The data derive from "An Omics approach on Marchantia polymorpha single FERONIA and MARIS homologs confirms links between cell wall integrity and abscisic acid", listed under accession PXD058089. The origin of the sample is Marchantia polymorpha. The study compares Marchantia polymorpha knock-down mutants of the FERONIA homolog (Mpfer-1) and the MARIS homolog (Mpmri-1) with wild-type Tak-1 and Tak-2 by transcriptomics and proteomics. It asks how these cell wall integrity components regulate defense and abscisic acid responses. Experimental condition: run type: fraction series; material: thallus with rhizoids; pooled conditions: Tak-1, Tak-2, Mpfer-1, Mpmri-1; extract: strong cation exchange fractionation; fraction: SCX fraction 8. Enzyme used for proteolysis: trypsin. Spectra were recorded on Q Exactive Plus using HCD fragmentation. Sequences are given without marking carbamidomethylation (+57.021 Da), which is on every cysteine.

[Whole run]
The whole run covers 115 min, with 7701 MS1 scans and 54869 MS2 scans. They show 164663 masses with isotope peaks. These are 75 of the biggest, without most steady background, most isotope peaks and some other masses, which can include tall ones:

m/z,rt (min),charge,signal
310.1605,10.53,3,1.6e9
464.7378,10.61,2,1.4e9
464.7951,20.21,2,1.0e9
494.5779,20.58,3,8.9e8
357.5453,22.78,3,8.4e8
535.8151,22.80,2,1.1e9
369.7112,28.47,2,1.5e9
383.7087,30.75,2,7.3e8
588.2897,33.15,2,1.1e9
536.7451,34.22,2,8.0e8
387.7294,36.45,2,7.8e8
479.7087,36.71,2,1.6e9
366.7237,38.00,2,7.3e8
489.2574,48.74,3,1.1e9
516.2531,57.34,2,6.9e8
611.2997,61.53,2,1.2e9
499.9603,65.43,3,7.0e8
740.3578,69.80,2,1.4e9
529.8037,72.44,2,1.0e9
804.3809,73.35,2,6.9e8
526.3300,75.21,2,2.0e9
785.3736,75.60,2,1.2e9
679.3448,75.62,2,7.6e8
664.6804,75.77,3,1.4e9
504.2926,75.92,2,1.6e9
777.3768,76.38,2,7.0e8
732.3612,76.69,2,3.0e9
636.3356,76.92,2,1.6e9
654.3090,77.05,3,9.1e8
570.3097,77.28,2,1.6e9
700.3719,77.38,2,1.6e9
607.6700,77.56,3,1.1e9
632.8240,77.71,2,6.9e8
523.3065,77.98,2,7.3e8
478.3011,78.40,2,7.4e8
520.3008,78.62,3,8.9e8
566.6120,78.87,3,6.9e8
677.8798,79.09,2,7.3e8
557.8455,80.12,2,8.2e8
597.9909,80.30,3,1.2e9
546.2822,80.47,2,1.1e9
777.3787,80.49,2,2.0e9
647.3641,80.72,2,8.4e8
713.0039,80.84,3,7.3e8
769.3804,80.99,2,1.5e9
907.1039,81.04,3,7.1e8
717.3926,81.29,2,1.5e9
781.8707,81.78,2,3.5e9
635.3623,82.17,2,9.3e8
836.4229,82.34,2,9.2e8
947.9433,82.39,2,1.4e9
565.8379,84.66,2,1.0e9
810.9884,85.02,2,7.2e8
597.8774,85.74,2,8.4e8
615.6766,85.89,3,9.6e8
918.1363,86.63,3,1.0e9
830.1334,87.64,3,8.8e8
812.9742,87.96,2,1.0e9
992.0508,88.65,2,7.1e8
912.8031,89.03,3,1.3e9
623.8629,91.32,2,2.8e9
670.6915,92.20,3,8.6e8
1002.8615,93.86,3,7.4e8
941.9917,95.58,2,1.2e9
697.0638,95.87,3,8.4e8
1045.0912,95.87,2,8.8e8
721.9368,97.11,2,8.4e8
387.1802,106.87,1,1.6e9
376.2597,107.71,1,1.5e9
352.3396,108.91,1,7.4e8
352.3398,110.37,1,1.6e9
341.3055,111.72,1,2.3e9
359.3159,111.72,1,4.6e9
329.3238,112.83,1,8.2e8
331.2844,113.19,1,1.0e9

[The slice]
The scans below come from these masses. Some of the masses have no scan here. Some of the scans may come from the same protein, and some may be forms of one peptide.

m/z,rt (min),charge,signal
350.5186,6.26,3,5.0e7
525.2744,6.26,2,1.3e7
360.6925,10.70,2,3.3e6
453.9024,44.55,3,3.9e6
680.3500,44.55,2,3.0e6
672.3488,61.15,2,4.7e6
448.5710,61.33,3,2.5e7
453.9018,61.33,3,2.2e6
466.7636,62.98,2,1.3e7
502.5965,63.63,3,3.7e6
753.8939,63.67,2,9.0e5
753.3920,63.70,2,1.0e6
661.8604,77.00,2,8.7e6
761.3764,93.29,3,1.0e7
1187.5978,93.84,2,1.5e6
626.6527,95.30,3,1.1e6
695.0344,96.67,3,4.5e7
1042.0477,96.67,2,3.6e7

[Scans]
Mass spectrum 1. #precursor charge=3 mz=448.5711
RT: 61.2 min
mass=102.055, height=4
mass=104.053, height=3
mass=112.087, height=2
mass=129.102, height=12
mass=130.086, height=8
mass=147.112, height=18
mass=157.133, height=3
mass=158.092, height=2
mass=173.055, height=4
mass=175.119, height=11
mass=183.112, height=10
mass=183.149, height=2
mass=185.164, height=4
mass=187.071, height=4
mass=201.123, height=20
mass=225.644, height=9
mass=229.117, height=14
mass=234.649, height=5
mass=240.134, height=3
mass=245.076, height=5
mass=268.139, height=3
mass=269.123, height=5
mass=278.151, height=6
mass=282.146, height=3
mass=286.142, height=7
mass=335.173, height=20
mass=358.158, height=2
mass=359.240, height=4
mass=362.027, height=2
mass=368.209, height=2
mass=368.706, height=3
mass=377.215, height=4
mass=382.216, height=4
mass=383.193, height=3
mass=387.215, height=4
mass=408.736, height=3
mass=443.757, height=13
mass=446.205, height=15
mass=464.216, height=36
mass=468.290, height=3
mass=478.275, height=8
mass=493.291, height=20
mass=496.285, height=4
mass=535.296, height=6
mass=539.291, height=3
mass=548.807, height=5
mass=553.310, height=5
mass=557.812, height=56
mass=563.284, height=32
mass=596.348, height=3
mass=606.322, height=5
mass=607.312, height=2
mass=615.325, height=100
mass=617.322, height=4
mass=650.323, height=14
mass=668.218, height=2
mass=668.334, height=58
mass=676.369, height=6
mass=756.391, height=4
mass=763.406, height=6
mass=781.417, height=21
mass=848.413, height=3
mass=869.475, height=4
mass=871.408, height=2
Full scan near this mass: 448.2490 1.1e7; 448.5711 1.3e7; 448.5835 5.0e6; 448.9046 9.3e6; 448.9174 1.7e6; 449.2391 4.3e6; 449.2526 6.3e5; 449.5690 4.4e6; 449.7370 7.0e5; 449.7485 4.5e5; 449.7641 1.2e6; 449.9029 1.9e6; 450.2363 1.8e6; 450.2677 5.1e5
Fragment assignments:
* 147.112 = y1 +K
* 278.151 = y2 +M
* 335.173 = y3 +G
* 464.216 = y4 +E
* 563.284 = y5 +V
* 282.146 = y5^2
* 676.369 = y6 +L
* 848.413 = y8 +GD
* 496.285 = b4
* 553.310 = b5 +G
* 668.334 = b6 +D
* 781.417 = b7 +L
* 129.102 = y1-H2O
* 130.086 = y1-NH3
* 446.205 = y4-H2O
* 268.139 = b2-H2O
* 269.123 = b2-NH3
* 478.275 = b4-H2O
* 240.134 = b4-NH3^2
* 535.296 = b5-H2O
* 650.323 = b6-H2O
* 763.406 = b7-H2O
* 102.055 = a1
* 468.290 = a4
* 173.055 = internal GD
* 187.071 = internal EG
* 201.123 = internal DL-CO
* 229.117 = internal DL
* 383.193 = internal PIGD
* 104.053 = imm M
* 112.087 = imm R-NH3
Suggested sequence: ERPIGDLVEGMK, probability 99%
Source protein: 3-phosphoshikimate 1-carboxyvinyltransferase (AXG93_93s1370, A0A176WSA0)

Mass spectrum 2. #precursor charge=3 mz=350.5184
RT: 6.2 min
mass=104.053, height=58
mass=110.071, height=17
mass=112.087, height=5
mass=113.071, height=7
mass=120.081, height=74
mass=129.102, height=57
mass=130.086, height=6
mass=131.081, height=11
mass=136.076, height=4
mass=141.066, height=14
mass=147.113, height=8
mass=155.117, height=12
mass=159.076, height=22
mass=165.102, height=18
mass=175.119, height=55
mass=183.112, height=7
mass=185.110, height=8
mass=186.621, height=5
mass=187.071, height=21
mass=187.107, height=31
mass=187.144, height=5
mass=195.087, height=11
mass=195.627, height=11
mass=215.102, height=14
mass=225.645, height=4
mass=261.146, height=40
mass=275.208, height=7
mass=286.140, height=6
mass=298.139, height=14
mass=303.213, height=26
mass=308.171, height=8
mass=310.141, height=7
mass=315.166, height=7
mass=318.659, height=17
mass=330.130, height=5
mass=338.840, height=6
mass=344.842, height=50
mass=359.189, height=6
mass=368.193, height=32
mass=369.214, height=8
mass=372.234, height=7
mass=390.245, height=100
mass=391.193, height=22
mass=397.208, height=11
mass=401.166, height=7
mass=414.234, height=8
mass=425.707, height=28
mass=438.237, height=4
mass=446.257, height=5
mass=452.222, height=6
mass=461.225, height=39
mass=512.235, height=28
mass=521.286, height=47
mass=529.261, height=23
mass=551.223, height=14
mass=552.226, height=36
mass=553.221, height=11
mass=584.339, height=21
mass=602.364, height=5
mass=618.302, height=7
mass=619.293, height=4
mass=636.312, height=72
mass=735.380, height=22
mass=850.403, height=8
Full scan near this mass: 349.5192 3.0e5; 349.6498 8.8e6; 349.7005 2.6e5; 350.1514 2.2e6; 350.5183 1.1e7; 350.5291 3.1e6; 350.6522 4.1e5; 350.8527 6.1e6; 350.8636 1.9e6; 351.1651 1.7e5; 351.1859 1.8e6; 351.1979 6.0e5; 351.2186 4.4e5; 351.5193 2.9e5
Fragment assignments:
* 175.119 = y1 +R
* 303.213 = y2 +K
* 390.245 = y3 +S
* 195.627 = y3^2
* 521.286 = y4 +M
* 261.146 = y4^2
* 636.312 = y5 +D
* 318.659 = y5^2
* 735.380 = y6 +V
* 368.193 = y6^2
* 850.403 = y7 +D
* 425.707 = y7^2
* 461.225 = y8^2 +A
* 315.166 = b3 +KAD
* 414.234 = b4 +V
* 529.261 = b5 +D
* 372.234 = y3-H2O
* 186.621 = y3-H2O^2
* 618.302 = y5-H2O
* 359.189 = y6-H2O^2
* 452.222 = y8-H2O^2
* 183.112 = b2-NH3
* 298.139 = b3-NH3
* 397.208 = b4-NH3
* 512.235 = b5-NH3
* 344.842 = precursor-NH3^3
* 159.076 = internal AD-CO
* 187.071 = internal AD
* 187.107 = internal DV-CO
* 215.102 = internal DV
* 286.140 = internal ADV
* 330.130 = internal DVD
* 401.166 = internal ADVD
* 104.053 = imm M
* 112.087 = imm R-NH3
Suggested sequence: KADVDMSKR, probability 99%
Source protein: 40S ribosomal protein S18 (AXG93_3884s1150, A0A176W9K1)

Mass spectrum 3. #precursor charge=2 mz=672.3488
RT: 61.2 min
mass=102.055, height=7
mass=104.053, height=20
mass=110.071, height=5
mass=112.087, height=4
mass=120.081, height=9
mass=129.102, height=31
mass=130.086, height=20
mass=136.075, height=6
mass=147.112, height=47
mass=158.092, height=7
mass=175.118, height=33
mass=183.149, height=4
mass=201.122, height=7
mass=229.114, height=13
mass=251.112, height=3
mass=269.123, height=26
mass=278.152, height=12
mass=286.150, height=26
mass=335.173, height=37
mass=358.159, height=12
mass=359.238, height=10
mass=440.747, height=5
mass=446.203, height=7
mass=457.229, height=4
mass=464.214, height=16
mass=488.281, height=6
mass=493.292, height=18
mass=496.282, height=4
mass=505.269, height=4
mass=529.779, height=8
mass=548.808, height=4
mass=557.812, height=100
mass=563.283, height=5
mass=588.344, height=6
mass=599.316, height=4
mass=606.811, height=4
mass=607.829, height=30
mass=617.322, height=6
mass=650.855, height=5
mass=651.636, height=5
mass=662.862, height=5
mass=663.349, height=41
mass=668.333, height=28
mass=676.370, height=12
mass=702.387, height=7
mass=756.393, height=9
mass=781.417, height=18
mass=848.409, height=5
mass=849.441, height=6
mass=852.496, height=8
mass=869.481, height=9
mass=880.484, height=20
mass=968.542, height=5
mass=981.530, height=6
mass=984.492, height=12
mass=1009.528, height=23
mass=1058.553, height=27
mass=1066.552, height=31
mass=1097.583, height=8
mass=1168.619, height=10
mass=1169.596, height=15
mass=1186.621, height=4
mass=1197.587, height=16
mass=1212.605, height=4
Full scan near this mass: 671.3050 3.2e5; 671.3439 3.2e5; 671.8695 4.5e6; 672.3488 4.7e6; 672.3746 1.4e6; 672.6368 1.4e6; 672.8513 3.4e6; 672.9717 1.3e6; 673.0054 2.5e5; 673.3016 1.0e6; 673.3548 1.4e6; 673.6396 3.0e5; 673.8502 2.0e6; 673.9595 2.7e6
Same neutral mass as scan 1, in a different charge state and at about the same time. Recurring here: that scan's b7, y1, y2, y3, y4, y5, y6 and y8.
Fragment assignments:
* 147.112 = y1 +K
* 278.152 = y2 +M
* 335.173 = y3 +G
* 464.214 = y4 +E
* 563.283 = y5 +V
* 676.370 = y6 +L
* 848.409 = y8 +GD
* 1058.553 = y10 +PI
* 529.779 = y10^2
* 607.829 = y11^2 +R
* 286.150 = b2 +ER
* 496.282 = b4 +PI
* 668.333 = b6 +GD
* 781.417 = b7 +L
* 880.484 = b8 +V
* 440.747 = b8^2
* 1009.528 = b9 +E
* 505.269 = b9^2
* 1066.552 = b10 +G
* 1197.587 = b11 +M
* 129.102 = y1-H2O
* 130.086 = y1-NH3
* 446.203 = y4-H2O
* 599.316 = y11-NH3^2
* 269.123 = b2-NH3
* 102.055 = a1
* 852.496 = a8
* 981.530 = a9
* 1169.596 = a11
* 663.349 = precursor-H2O^2
* 104.053 = imm M
* 112.087 = imm R-NH3
Suggested sequence: ERPIGDLVEGMK, probability 90%
Source protein: 3-phosphoshikimate 1-carboxyvinyltransferase (AXG93_93s1370, A0A176WSA0)
Apparently also in the isolation window: LDEVLREELAR (2+, m/z 671.87): y1 175.118, b3 358.159, y3 359.238, b4 457.229, y4 488.281, y5 617.322, b8 984.492, b9 1097.583, b10 1168.619

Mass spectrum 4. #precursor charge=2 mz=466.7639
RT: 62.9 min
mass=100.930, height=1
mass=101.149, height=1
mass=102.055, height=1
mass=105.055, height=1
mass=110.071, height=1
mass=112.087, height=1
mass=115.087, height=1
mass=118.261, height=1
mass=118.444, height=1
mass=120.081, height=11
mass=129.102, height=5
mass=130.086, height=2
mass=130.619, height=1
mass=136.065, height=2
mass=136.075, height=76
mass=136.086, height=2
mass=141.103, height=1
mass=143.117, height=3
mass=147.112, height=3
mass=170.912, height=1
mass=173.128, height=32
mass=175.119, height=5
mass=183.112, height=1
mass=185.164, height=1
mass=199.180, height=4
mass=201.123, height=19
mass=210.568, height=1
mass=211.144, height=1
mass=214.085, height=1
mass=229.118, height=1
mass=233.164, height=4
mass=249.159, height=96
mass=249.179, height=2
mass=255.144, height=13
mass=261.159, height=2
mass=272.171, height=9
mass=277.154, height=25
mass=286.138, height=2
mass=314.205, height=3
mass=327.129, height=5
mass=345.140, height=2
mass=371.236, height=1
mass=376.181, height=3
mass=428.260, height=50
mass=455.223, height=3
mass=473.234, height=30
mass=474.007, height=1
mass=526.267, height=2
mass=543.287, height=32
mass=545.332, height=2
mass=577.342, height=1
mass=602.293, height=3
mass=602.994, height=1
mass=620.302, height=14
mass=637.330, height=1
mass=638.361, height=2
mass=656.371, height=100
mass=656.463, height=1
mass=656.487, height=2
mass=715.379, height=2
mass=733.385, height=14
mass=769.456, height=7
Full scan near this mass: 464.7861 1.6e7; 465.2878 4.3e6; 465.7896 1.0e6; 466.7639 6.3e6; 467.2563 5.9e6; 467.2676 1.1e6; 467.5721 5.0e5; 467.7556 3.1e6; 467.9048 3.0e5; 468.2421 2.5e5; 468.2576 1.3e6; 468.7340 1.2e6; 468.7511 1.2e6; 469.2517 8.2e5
Fragment assignments:
* 175.119 = y1 +R
* 272.171 = y2 +P
* 371.236 = y3 +V
* 428.260 = y4 +G
* 543.287 = y5 +D
* 656.371 = y6 +L
* 769.456 = y7 +I
* 277.154 = b2 +YI
* 255.144 = y2-NH3
* 638.361 = y6-H2O
* 249.159 = a2
* 229.118 = internal LD
* 286.138 = internal LDG
* 112.087 = imm R-NH3
* 136.075 = imm Y
Suggested sequence: YILDGVPR, probability 99%
Source protein: 3-phosphoshikimate 1-carboxyvinyltransferase (AXG93_93s1370, A0A176WSA0)
Apparently also in the isolation window: SLLFPGGDK (2+, m/z 467.26): y1 147.112, b2 201.123, b3 314.205, y4 376.181, y5 473.234, y6 620.302, y7 733.385

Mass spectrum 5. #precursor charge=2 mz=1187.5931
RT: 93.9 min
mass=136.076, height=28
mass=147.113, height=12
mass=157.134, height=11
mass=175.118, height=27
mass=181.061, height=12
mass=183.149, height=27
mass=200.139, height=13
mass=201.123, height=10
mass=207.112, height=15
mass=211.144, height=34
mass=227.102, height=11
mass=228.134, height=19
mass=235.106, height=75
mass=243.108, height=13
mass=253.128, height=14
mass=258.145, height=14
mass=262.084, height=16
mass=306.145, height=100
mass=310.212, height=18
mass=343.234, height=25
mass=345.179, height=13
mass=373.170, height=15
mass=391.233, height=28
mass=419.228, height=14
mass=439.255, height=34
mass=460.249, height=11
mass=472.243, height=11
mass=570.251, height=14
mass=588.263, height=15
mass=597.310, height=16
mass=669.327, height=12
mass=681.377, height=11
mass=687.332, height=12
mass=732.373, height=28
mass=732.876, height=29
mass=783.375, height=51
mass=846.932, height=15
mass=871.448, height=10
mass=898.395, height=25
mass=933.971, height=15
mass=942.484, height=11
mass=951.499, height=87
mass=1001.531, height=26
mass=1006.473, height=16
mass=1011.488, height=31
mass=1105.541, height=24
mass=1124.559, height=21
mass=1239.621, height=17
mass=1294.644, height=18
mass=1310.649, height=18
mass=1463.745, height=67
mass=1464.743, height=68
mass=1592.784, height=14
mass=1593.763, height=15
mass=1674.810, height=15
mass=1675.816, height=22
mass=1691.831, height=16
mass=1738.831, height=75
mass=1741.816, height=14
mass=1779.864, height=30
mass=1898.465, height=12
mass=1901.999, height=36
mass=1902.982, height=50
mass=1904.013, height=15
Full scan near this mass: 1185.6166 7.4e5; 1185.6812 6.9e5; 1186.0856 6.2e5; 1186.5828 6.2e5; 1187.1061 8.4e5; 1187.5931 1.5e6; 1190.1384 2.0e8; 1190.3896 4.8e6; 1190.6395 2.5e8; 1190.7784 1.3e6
Fragment assignments: no assignments
Suggested sequence: no confident match

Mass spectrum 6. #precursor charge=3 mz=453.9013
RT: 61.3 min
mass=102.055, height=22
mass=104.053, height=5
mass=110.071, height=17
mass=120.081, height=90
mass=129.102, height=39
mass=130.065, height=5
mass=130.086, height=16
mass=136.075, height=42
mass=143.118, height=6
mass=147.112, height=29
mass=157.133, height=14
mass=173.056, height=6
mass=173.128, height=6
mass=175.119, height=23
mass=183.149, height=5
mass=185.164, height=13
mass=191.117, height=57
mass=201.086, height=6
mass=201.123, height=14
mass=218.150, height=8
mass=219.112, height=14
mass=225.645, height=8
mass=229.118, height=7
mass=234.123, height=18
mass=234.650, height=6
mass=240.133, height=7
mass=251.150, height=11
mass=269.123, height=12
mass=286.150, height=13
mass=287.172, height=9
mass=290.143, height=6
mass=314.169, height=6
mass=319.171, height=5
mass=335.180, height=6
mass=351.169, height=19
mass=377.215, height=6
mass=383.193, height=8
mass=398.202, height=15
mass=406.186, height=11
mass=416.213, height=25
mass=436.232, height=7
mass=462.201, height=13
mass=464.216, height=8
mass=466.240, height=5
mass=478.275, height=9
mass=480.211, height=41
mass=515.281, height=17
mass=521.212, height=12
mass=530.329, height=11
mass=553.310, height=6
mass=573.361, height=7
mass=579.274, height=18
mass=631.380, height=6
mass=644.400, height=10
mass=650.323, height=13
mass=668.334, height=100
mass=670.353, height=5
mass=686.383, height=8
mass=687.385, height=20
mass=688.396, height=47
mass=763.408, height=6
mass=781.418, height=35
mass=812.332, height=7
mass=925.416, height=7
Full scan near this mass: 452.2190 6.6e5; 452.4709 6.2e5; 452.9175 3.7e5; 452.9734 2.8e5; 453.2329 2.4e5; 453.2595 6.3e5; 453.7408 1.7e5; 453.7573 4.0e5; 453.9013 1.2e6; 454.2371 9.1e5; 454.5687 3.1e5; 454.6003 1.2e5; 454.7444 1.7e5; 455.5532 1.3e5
Against scan 1, this peptide measures about 15.99 Da heavier. Shared peaks include scan 1's b5, b6, b7 and y1. Moved by the same mass, divided by the ion's charge: that scan's y3 to 351.169, y4 to 480.211, y5 to 579.274, y5^2 to 290.143.
Fragment assignments:
* 147.112 = y1 +K
* 351.169 = y3 +GM(+15.99)
* 480.211 = y4 +E
* 579.274 = y5 +V
* 290.143 = y5^2
* 286.150 = b2 +ER
* 553.310 = b5 +PIG
* 668.334 = b6 +D
* 781.418 = b7 +L
* 129.102 = y1-H2O
* 130.086 = y1-NH3
* 287.172 = y3-CH4SO
* 416.213 = y4-CH4SO
* 462.201 = y4-H2O
* 515.281 = y5-CH4SO
* 269.123 = b2-NH3
* 478.275 = b4-H2O
* 240.133 = b4-NH3^2
* 650.323 = b6-H2O
* 763.408 = b7-H2O
* 102.055 = a1
* 383.193 = internal PIGD
* 104.053 = imm M
Suggested sequence: ERPIGDLVEGM(+15.99)K, probability 99%
Source protein: 3-phosphoshikimate 1-carboxyvinyltransferase (AXG93_93s1370, A0A176WSA0)

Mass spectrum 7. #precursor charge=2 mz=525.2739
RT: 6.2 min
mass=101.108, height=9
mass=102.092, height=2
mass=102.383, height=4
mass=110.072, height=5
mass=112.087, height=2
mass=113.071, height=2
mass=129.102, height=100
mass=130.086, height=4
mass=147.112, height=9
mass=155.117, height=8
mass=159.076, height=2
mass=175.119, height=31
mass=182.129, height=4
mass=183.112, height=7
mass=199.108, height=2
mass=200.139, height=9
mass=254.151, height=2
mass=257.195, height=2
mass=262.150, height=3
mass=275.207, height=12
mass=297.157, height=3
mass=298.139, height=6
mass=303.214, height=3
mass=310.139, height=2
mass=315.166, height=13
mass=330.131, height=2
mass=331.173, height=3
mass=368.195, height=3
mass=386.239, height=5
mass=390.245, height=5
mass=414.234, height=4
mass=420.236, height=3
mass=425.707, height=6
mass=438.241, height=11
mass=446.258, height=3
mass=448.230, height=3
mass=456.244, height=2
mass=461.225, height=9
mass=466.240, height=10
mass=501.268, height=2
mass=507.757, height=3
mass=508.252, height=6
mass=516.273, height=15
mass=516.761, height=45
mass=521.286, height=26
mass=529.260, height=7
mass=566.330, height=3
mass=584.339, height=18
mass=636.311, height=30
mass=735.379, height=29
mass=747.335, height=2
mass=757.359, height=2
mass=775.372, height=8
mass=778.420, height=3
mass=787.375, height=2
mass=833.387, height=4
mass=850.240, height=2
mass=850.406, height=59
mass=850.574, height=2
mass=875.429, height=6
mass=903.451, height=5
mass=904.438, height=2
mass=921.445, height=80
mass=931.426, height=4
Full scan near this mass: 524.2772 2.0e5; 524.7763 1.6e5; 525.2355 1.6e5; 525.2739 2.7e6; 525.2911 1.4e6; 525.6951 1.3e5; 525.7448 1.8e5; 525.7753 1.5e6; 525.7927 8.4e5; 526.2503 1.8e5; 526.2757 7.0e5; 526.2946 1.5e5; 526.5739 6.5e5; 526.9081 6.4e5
The same neutral mass as scan 2, in a different charge state and at about the same time. Shared peaks include scan 2's y3, y4, y5, y6, y6^2, y7, y7^2 and y8^2.
Fragment assignments:
* 175.119 = y1 +R
* 303.214 = y2 +K
* 390.245 = y3 +S
* 521.286 = y4 +M
* 636.311 = y5 +D
* 735.379 = y6 +V
* 368.195 = y6^2
* 850.406 = y7 +D
* 425.707 = y7^2
* 921.445 = y8 +A
* 461.225 = y8^2
* 200.139 = b2 +KA
* 315.166 = b3 +D
* 414.234 = b4 +V
* 529.260 = b5 +D
* 747.335 = b7 +MS
* 875.429 = b8 +K
* 833.387 = y7-NH3
* 182.129 = b2-H2O
* 183.112 = b2-NH3
* 297.157 = b3-H2O
* 298.139 = b3-NH3
* 199.108 = b4-NH3^2
* 101.108 = a1
* 386.239 = a4
* 501.268 = a5
* 516.273 = precursor-H2O^2
* 516.761 = precursor-NH3^2
* 330.131 = internal DVD
* 112.087 = imm R-NH3
Suggested sequence: KADVDMSKR, probability 99%
Source protein: 40S ribosomal protein S18 (AXG93_3884s1150, A0A176W9K1)
Apparently also in the isolation window: GTLGHPPDKK (2+, m/z 525.29): y1 147.112, b2 159.076, y2 275.207, b5 466.240, y5 584.339, b8 775.372, y7 778.420

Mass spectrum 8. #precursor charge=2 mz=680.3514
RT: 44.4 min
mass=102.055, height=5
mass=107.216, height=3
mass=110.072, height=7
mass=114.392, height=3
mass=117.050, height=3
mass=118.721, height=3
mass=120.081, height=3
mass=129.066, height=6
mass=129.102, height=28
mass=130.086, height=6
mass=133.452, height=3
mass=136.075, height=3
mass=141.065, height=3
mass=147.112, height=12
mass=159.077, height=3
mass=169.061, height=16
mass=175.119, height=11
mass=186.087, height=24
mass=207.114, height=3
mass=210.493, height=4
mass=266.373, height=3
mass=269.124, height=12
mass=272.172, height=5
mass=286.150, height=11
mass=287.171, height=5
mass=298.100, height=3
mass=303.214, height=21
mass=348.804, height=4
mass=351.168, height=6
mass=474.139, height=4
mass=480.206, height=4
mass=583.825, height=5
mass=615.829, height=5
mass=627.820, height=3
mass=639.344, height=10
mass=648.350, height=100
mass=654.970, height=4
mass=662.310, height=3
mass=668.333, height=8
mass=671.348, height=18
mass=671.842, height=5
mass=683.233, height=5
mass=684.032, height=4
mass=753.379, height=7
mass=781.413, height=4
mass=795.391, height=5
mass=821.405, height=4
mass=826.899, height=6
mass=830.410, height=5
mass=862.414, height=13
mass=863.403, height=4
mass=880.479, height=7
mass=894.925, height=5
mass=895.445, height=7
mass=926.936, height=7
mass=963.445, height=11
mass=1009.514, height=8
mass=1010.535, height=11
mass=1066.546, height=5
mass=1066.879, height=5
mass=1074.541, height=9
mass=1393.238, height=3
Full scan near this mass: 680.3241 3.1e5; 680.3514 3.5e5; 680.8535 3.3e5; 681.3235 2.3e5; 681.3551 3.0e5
Same neutral mass as scan 6, at another charge, but 17 min earlier. Recurring here: that scan's b2, b6, b7, y1, y3 and y4.
Fragment assignments:
* 147.112 = y1 +K
* 351.168 = y3 +GM(+15.99)
* 480.206 = y4 +E
* 1074.541 = y10
* 615.829 = y11^2 +R
* 286.150 = b2 +ER
* 668.333 = b6
* 781.413 = b7 +L
* 880.479 = b8 +V
* 1009.514 = b9 +E
* 1066.546 = b10 +G
* 129.102 = y1-H2O
* 130.086 = y1-NH3
* 287.171 = y3-CH4SO
* 583.825 = y11-CH4SO^2
* 269.124 = b2-NH3
* 102.055 = a1
* 648.350 = precursor-CH4SO^2
* 671.348 = precursor-H2O^2
* 671.842 = precursor-NH3^2
Suggested sequence: ERPIGDLVEGM(+15.99)K, probability 99%
Source protein: 3-phosphoshikimate 1-carboxyvinyltransferase (AXG93_93s1370, A0A176WSA0)

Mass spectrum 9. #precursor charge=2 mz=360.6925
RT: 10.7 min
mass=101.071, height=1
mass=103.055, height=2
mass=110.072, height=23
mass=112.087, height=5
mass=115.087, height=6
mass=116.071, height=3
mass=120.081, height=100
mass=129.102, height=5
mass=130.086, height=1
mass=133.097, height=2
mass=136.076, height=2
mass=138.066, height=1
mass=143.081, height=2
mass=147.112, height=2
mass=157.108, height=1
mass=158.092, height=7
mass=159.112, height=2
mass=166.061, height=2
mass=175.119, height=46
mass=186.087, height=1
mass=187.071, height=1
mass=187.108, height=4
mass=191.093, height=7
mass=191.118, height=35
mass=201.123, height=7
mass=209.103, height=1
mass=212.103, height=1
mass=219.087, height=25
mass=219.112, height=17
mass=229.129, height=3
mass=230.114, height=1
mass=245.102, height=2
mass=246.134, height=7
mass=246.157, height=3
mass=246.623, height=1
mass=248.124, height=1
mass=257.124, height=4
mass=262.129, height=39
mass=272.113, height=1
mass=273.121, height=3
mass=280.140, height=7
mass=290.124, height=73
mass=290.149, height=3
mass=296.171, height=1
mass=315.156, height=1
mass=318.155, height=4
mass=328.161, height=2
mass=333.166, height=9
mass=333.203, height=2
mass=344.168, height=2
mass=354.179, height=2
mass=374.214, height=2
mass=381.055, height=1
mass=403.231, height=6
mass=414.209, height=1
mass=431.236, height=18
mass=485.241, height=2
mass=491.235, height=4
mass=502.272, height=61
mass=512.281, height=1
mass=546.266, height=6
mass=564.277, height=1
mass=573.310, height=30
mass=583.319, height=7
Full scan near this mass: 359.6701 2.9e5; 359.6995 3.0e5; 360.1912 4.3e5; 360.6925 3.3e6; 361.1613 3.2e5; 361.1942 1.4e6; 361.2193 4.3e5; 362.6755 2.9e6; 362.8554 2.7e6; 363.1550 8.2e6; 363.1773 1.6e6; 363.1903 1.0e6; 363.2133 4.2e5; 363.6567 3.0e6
Fragment assignments:
* 175.119 = y1 +R
* 246.157 = y2 +A
* 374.214 = y3 +Q
* 431.236 = y4 +G
* 502.272 = y5 +A
* 573.310 = y6 +A
* 219.112 = b2 +FA
* 290.149 = b3 +A
* 546.266 = b6 +GQA
* 157.108 = y1-H2O
* 158.092 = y1-NH3
* 229.129 = y2-NH3
* 414.209 = y4-NH3
* 485.241 = y5-NH3
* 191.118 = a2
* 115.087 = internal AA-CO
* 143.081 = internal AA
* 186.087 = internal GQ
* 257.124 = internal AGQ
* 328.161 = internal AAGQ
* 101.071 = imm Q
* 112.087 = imm R-NH3
* 120.081 = imm F
Suggested sequence: FAAGQAR, probability 99%
Source protein: Methyltransferase domain-containing protein (AXG93_2817s1200, A0A176W4D4)

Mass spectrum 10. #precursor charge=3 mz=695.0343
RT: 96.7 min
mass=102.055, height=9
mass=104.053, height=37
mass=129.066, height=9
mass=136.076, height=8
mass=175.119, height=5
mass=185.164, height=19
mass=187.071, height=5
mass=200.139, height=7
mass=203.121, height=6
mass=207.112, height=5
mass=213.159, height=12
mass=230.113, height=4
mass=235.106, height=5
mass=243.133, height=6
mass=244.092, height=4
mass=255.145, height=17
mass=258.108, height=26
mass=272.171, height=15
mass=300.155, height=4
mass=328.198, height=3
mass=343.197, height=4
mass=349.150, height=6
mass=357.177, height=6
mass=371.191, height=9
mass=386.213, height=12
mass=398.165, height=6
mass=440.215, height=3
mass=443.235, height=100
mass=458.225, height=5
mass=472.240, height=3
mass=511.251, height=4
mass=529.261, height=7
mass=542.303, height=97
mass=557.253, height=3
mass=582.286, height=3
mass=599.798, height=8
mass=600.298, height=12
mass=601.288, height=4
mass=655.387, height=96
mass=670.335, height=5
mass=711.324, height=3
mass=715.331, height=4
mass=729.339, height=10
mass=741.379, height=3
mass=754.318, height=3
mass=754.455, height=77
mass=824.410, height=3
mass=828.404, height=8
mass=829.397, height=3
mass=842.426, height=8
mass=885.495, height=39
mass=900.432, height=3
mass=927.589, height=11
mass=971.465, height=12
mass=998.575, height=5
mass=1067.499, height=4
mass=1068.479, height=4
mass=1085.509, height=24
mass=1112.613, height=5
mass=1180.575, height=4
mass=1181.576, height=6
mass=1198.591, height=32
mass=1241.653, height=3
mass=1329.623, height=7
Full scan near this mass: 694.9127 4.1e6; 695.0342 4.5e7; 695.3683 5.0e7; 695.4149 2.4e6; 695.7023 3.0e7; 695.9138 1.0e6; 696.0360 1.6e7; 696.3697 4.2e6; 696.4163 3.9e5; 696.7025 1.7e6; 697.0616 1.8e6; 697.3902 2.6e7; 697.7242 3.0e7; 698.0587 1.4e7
Fragment assignments:
* 175.119 = y1 +R
* 272.171 = y2 +P
* 386.213 = y3 +N
* 443.235 = y4 +G
* 542.303 = y5 +V
* 655.387 = y6 +I
* 328.198 = y6^2
* 754.455 = y7 +V
* 885.495 = y8 +M
* 998.575 = y9 +L
* 1112.613 = y10 +N
* 1241.653 = y11 +E
* 129.066 = b2 +AG
* 258.108 = b3 +E
* 371.191 = b4 +L
* 458.225 = b5 +S
* 529.261 = b6 +A
* 600.298 = b7 +A
* 729.339 = b8 +E
* 842.426 = b9 +L
* 971.465 = b10 +E
* 1085.509 = b11 +N
* 1198.591 = b12 +L
* 1329.623 = b13 +M
* 255.145 = y2-NH3
* 440.215 = b5-H2O
* 511.251 = b6-H2O
* 582.286 = b7-H2O
* 711.324 = b8-H2O
* 824.410 = b9-H2O
* 1067.499 = b11-H2O
* 1068.479 = b11-NH3
* 1180.575 = b12-H2O
* 1181.576 = b12-NH3
* 230.113 = a3
* 343.197 = a4
* 185.164 = internal VI-CO
* 187.071 = internal GE
* 213.159 = internal VI
* 243.133 = internal EL
* 244.092 = internal EN
* 300.155 = internal GEL
* 357.177 = internal LEN
* 102.055 = imm E
* 104.053 = imm M
Suggested sequence: AGELSAAELENLMVIVGNPR, probability 99%
Source protein: 40S ribosomal protein S18 (AXG93_3884s1150, A0A176W9K1)

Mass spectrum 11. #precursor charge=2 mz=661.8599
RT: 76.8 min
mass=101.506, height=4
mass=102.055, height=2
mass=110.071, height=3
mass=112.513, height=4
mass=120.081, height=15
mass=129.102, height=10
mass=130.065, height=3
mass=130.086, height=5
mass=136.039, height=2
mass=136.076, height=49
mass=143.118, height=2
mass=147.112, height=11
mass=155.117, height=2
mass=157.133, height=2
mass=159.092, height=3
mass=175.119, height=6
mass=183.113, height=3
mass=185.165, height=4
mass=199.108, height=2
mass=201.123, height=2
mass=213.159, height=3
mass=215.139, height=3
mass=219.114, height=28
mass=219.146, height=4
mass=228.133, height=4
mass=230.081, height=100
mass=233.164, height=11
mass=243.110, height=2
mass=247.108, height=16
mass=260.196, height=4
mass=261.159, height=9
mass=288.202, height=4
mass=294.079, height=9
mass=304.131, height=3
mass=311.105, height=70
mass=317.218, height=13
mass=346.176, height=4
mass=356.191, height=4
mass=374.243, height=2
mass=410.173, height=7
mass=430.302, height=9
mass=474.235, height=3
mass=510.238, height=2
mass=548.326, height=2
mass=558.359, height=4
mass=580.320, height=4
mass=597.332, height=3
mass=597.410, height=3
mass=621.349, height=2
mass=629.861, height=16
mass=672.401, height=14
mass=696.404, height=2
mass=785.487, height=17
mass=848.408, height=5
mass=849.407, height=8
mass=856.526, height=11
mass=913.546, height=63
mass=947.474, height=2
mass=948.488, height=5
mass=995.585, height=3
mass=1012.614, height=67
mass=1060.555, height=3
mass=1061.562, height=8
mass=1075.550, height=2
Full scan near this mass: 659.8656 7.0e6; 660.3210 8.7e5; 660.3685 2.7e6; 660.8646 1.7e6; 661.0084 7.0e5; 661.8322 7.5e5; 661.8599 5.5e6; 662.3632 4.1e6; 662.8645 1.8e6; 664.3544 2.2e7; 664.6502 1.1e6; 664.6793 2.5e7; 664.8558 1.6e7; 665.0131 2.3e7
Fragment assignments:
* 147.112 = y1 +K
* 260.196 = y2 +L
* 317.218 = y3 +G
* 430.302 = y4 +L
* 558.359 = y5 +Q
* 672.401 = y6 +N
* 785.487 = y7 +L
* 856.526 = y8 +A
* 913.546 = y9 +G
* 1012.614 = y10 +V
* 311.105 = b2 +YM(+15.99)
* 410.173 = b3 +V
* 129.102 = y1-H2O
* 130.086 = y1-NH3
* 995.585 = y10-NH3
* 247.108 = b2-CH4SO
* 346.176 = b3-CH4SO
* 474.235 = b5-CH4SO
* 629.861 = precursor-CH4SO^2
* 228.133 = internal LN
* 243.110 = internal NQ
* 304.131 = internal M(+15.99)VG
* 356.191 = internal LNQ
* 136.076 = imm Y
Suggested sequence: YM(+15.99)VGALNQLGLK, probability 99%
Source protein: 3-phosphoshikimate 1-carboxyvinyltransferase (AXG93_93s1370, A0A176WSA0)

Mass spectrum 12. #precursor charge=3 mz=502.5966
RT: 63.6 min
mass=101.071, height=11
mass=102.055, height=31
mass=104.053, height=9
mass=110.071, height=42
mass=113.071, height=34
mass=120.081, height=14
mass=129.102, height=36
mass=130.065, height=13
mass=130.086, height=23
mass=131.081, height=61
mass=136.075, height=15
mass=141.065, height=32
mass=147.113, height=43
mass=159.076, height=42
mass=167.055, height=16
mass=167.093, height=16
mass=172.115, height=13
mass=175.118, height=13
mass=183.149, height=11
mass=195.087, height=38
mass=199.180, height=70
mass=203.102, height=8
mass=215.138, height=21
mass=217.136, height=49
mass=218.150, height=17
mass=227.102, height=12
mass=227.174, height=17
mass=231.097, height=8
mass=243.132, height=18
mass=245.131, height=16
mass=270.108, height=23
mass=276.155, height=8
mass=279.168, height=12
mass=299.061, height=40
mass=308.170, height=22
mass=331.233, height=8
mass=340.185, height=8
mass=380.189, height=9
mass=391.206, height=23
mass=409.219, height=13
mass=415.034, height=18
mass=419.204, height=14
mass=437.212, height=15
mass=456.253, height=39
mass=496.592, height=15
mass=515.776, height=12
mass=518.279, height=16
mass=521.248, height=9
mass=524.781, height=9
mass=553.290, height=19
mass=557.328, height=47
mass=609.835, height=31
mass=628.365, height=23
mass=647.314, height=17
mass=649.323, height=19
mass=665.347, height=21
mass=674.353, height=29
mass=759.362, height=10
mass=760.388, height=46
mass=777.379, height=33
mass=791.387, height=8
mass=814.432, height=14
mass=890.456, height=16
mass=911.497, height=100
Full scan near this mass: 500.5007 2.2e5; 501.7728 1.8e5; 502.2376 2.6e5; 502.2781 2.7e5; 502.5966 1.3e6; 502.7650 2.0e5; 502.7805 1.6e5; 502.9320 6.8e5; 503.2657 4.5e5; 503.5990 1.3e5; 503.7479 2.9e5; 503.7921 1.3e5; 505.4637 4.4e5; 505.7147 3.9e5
Fragment assignments:
* 147.113 = y1 +K
* 218.150 = y2 +A
* 331.233 = y3 +L
* 557.328 = y5 +PE
* 279.168 = y5^2
* 628.365 = y6 +A
* 911.497 = y8 +PW
* 456.253 = y8^2
* 524.781 = y9^2 +H
* 553.290 = y10^2 +G
* 609.835 = y11^2 +I
* 674.353 = y12^2 +E
* 159.076 = b2 +GT
* 129.102 = y1-H2O
* 130.086 = y1-NH3
* 515.776 = y9-H2O^2
* 665.347 = y12-H2O^2
* 141.065 = b2-H2O
* 270.108 = b3-H2O
* 131.081 = a2
* 496.592 = precursor-H2O^3
* 167.093 = internal GH-CO
* 195.087 = internal GH
* 203.102 = internal TE-CO
* 215.138 = internal EI-CO
* 227.102 = internal PE
* 231.097 = internal TE
* 243.132 = internal EI
* 308.170 = internal IGH
* 340.185 = internal PEL
* 437.212 = internal EIGH
* 102.055 = imm E
* 110.071 = imm H
Suggested sequence: GTEIGHPWAPELAK, probability 99%
Source protein: Methyltransferase domain-containing protein (AXG93_2817s1200, A0A176W4D4)

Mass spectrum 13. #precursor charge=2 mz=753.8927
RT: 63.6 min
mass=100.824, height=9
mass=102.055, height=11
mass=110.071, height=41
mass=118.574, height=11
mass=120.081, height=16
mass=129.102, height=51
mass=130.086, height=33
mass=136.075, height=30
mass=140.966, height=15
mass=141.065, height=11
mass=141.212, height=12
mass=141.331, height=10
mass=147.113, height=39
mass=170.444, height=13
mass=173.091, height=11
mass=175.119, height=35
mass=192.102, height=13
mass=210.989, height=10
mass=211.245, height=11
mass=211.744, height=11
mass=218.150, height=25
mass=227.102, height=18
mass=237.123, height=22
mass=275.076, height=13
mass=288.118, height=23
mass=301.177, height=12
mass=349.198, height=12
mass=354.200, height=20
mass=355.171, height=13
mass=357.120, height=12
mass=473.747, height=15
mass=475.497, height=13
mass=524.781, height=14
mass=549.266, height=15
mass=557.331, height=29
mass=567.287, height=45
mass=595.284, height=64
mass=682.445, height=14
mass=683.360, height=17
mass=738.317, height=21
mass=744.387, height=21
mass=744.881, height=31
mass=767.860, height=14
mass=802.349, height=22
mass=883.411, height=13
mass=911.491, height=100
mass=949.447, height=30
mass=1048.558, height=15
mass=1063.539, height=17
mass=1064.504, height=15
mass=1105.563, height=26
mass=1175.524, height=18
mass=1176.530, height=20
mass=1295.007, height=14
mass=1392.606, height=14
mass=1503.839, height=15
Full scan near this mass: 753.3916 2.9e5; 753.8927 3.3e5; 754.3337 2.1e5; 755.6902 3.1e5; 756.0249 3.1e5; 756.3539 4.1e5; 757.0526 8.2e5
Fragment assignments:
* 147.113 = y1 +K
* 218.150 = y2 +A
* 557.331 = y5 +PEL
* 911.491 = y8 +PWA
* 1048.558 = y9 +H
* 524.781 = y9^2
* 1105.563 = y10 +G
* 288.118 = b3 +GTE
* 595.284 = b6 +IGH
* 949.447 = b9 +PWA
* 129.102 = y1-H2O
* 130.086 = y1-NH3
* 141.065 = b2-H2O
* 567.287 = a6
* 744.387 = precursor-H2O^2
* 744.881 = precursor-NH3^2
* 227.102 = internal PE
* 102.055 = imm E
* 110.071 = imm H
Suggested sequence: GTEIGHPWAPELAK isolated at M+1, probability 99%
Source protein: Methyltransferase domain-containing protein (AXG93_2817s1200, A0A176W4D4)

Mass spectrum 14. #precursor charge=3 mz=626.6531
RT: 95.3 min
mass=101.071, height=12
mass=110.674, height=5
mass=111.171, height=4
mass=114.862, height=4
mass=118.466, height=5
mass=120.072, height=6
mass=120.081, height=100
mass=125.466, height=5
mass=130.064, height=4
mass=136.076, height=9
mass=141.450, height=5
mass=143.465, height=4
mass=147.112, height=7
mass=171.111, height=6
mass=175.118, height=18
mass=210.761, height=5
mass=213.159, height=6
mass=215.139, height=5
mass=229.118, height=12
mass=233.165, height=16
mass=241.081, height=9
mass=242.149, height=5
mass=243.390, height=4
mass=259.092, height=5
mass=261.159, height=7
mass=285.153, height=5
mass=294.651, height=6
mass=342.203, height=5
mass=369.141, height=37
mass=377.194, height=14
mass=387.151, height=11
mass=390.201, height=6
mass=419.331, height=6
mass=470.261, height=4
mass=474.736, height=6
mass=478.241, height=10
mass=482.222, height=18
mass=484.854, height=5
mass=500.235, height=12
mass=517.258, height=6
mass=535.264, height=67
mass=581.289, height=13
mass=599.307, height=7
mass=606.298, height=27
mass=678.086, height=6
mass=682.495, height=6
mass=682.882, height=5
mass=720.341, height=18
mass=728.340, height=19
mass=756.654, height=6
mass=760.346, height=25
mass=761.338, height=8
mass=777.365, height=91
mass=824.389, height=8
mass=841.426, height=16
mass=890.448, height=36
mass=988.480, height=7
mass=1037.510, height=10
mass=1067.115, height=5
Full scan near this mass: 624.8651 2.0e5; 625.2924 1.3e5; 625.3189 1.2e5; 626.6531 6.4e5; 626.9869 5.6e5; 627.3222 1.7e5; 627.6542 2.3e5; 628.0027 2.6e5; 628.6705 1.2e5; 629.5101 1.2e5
Fragment assignments:
* 175.118 = y1 +R
* 377.194 = y3 +AM
* 478.241 = y4 +T
* 535.264 = y5 +G
* 606.298 = y6 +A
* 720.341 = y7 +N
* 777.365 = y8 +G
* 890.448 = y9 +L
* 1037.510 = y10 +F
* 259.092 = b2 +EE
* 387.151 = b3 +Q
* 500.235 = b4 +L
* 599.307 = b5 +V
* 728.340 = b6 +E
* 841.426 = b7 +L
* 988.480 = b8 +F
* 517.258 = y5-H2O
* 294.651 = y6-H2O^2
* 760.346 = y8-NH3
* 241.081 = b2-H2O
* 369.141 = b3-H2O
* 482.222 = b4-H2O
* 581.289 = b5-H2O
* 824.389 = b7-NH3
* 171.111 = internal LG
* 213.159 = internal LV
* 229.118 = internal VE
* 233.165 = internal LF-CO
* 242.149 = internal QL
* 261.159 = internal LF
* 285.153 = internal LGN
* 342.203 = internal LVE
* 390.201 = internal ELF
* 470.261 = internal EQLV
* 101.071 = imm Q
* 120.081 = imm F
Suggested sequence: EEQLVELFLGNAGTAMR, probability 99%
Source protein: 3-phosphoshikimate 1-carboxyvinyltransferase (AXG93_93s1370, A0A176WSA0)

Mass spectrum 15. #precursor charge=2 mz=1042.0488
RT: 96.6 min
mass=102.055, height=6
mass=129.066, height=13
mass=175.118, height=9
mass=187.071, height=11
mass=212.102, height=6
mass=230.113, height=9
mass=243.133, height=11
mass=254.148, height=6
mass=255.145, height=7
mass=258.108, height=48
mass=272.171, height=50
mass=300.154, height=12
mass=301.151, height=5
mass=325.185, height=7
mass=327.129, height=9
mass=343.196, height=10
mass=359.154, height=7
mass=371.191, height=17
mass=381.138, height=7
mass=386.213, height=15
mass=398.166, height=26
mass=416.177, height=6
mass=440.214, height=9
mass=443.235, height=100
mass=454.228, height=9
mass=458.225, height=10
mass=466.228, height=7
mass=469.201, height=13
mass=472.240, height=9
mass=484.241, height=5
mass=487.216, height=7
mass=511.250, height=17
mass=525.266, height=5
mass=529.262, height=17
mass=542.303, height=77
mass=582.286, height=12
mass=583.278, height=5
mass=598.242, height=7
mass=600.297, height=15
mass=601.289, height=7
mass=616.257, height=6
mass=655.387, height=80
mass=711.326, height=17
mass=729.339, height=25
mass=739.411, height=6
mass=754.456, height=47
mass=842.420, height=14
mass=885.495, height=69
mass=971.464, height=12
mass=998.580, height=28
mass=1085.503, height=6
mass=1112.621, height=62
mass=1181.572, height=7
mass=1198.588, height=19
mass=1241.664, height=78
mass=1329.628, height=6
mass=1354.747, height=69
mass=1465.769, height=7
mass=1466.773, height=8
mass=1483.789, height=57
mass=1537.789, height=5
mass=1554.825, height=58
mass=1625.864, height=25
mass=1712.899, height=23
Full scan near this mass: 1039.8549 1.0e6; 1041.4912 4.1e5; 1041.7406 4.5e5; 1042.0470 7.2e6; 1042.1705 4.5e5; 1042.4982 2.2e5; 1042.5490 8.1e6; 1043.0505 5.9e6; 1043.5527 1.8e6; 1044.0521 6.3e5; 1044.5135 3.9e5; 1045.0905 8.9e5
Same neutral mass as scan 10, in a different charge state and at about the same time. The peaks in common include that scan's y4, y5, y6, y7, y8, y9, y10 and y11.
Fragment assignments:
* 175.118 = y1 +R
* 272.171 = y2 +P
* 386.213 = y3 +N
* 443.235 = y4 +G
* 542.303 = y5 +V
* 655.387 = y6 +I
* 754.456 = y7 +V
* 885.495 = y8 +M
* 998.580 = y9 +L
* 1112.621 = y10 +N
* 1241.664 = y11 +E
* 1354.747 = y12 +L
* 1483.789 = y13 +E
* 1554.825 = y14 +A
* 1625.864 = y15 +A
* 1712.899 = y16 +S
* 129.066 = b2 +AG
* 258.108 = b3 +E
* 371.191 = b4 +L
* 458.225 = b5 +S
* 529.262 = b6 +A
* 600.297 = b7 +A
* 729.339 = b8 +E
* 842.420 = b9 +L
* 971.464 = b10 +E
* 1085.503 = b11 +N
* 1198.588 = b12 +L
* 1329.628 = b13 +M
* 255.145 = y2-NH3
* 1465.769 = y13-H2O
* 1466.773 = y13-NH3
* 1537.789 = y14-NH3
* 440.214 = b5-H2O
* 511.250 = b6-H2O
* 582.286 = b7-H2O
* 711.326 = b8-H2O
* 1181.572 = b12-NH3
* 230.113 = a3
* 343.196 = a4
* 187.071 = internal GE
* 212.102 = internal NP
* 243.133 = internal EL
* 300.154 = internal GEL
* 359.154 = internal SAAE
* 102.055 = imm E
Suggested sequence: AGELSAAELENLMVIVGNPR, probability 99%
Source protein: 40S ribosomal protein S18 (AXG93_3884s1150, A0A176W9K1)

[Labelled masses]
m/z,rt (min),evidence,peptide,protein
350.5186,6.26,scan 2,KADVDMSKR,40S ribosomal protein S18 (A0A176W9K1)
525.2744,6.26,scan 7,KADVDMSKR,40S ribosomal protein S18 (A0A176W9K1)
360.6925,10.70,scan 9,FAAGQAR,Methyltransferase domain-containing protein (A0A176W4D4)
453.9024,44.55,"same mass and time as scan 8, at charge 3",ERPIGDLVEGM(+15.99)K,3-phosphoshikimate 1-carboxyvinyltransferase (A0A176WSA0)
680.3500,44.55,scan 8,ERPIGDLVEGM(+15.99)K,3-phosphoshikimate 1-carboxyvinyltransferase (A0A176WSA0)
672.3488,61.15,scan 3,ERPIGDLVEGMK,3-phosphoshikimate 1-carboxyvinyltransferase (A0A176WSA0)
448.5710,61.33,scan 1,ERPIGDLVEGMK,3-phosphoshikimate 1-carboxyvinyltransferase (A0A176WSA0)
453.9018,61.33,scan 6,ERPIGDLVEGM(+15.99)K,3-phosphoshikimate 1-carboxyvinyltransferase (A0A176WSA0)
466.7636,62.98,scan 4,YILDGVPR,3-phosphoshikimate 1-carboxyvinyltransferase (A0A176WSA0)
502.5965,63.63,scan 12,GTEIGHPWAPELAK,Methyltransferase domain-containing protein (A0A176W4D4)
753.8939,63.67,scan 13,GTEIGHPWAPELAK isolated at M+1,Methyltransferase domain-containing protein (A0A176W4D4)
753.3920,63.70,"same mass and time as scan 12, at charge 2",GTEIGHPWAPELAK,Methyltransferase domain-containing protein (A0A176W4D4)
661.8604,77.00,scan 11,YM(+15.99)VGALNQLGLK,3-phosphoshikimate 1-carboxyvinyltransferase (A0A176WSA0)
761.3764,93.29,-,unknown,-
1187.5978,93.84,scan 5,unknown,-
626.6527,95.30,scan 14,EEQLVELFLGNAGTAMR,3-phosphoshikimate 1-carboxyvinyltransferase (A0A176WSA0)
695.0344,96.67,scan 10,AGELSAAELENLMVIVGNPR,40S ribosomal protein S18 (A0A176W9K1)
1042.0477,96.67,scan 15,AGELSAAELENLMVIVGNPR,40S ribosomal protein S18 (A0A176W9K1)

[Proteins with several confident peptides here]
- Scans 1, 3, 4, 6, 8, 11 and 14: 4 peptides of 3-phosphoshikimate 1-carboxyvinyltransferase (AXG93_93s1370, A0A176WSA0). These scans cover residues 138-149, 173-189, 204-211 and 214-225 of its 527 residues.
- Scans 2, 7, 10 and 15: 2 peptides of 40S ribosomal protein S18 (AXG93_3884s1150, A0A176W9K1). These scans cover residues 47-75 of its 152 residues.
- Scans 9, 12 and 13: 2 peptides of Methyltransferase domain-containing protein (AXG93_2817s1200, A0A176W4D4). These scans cover residues 88-94 and 101-114 of its 373 residues.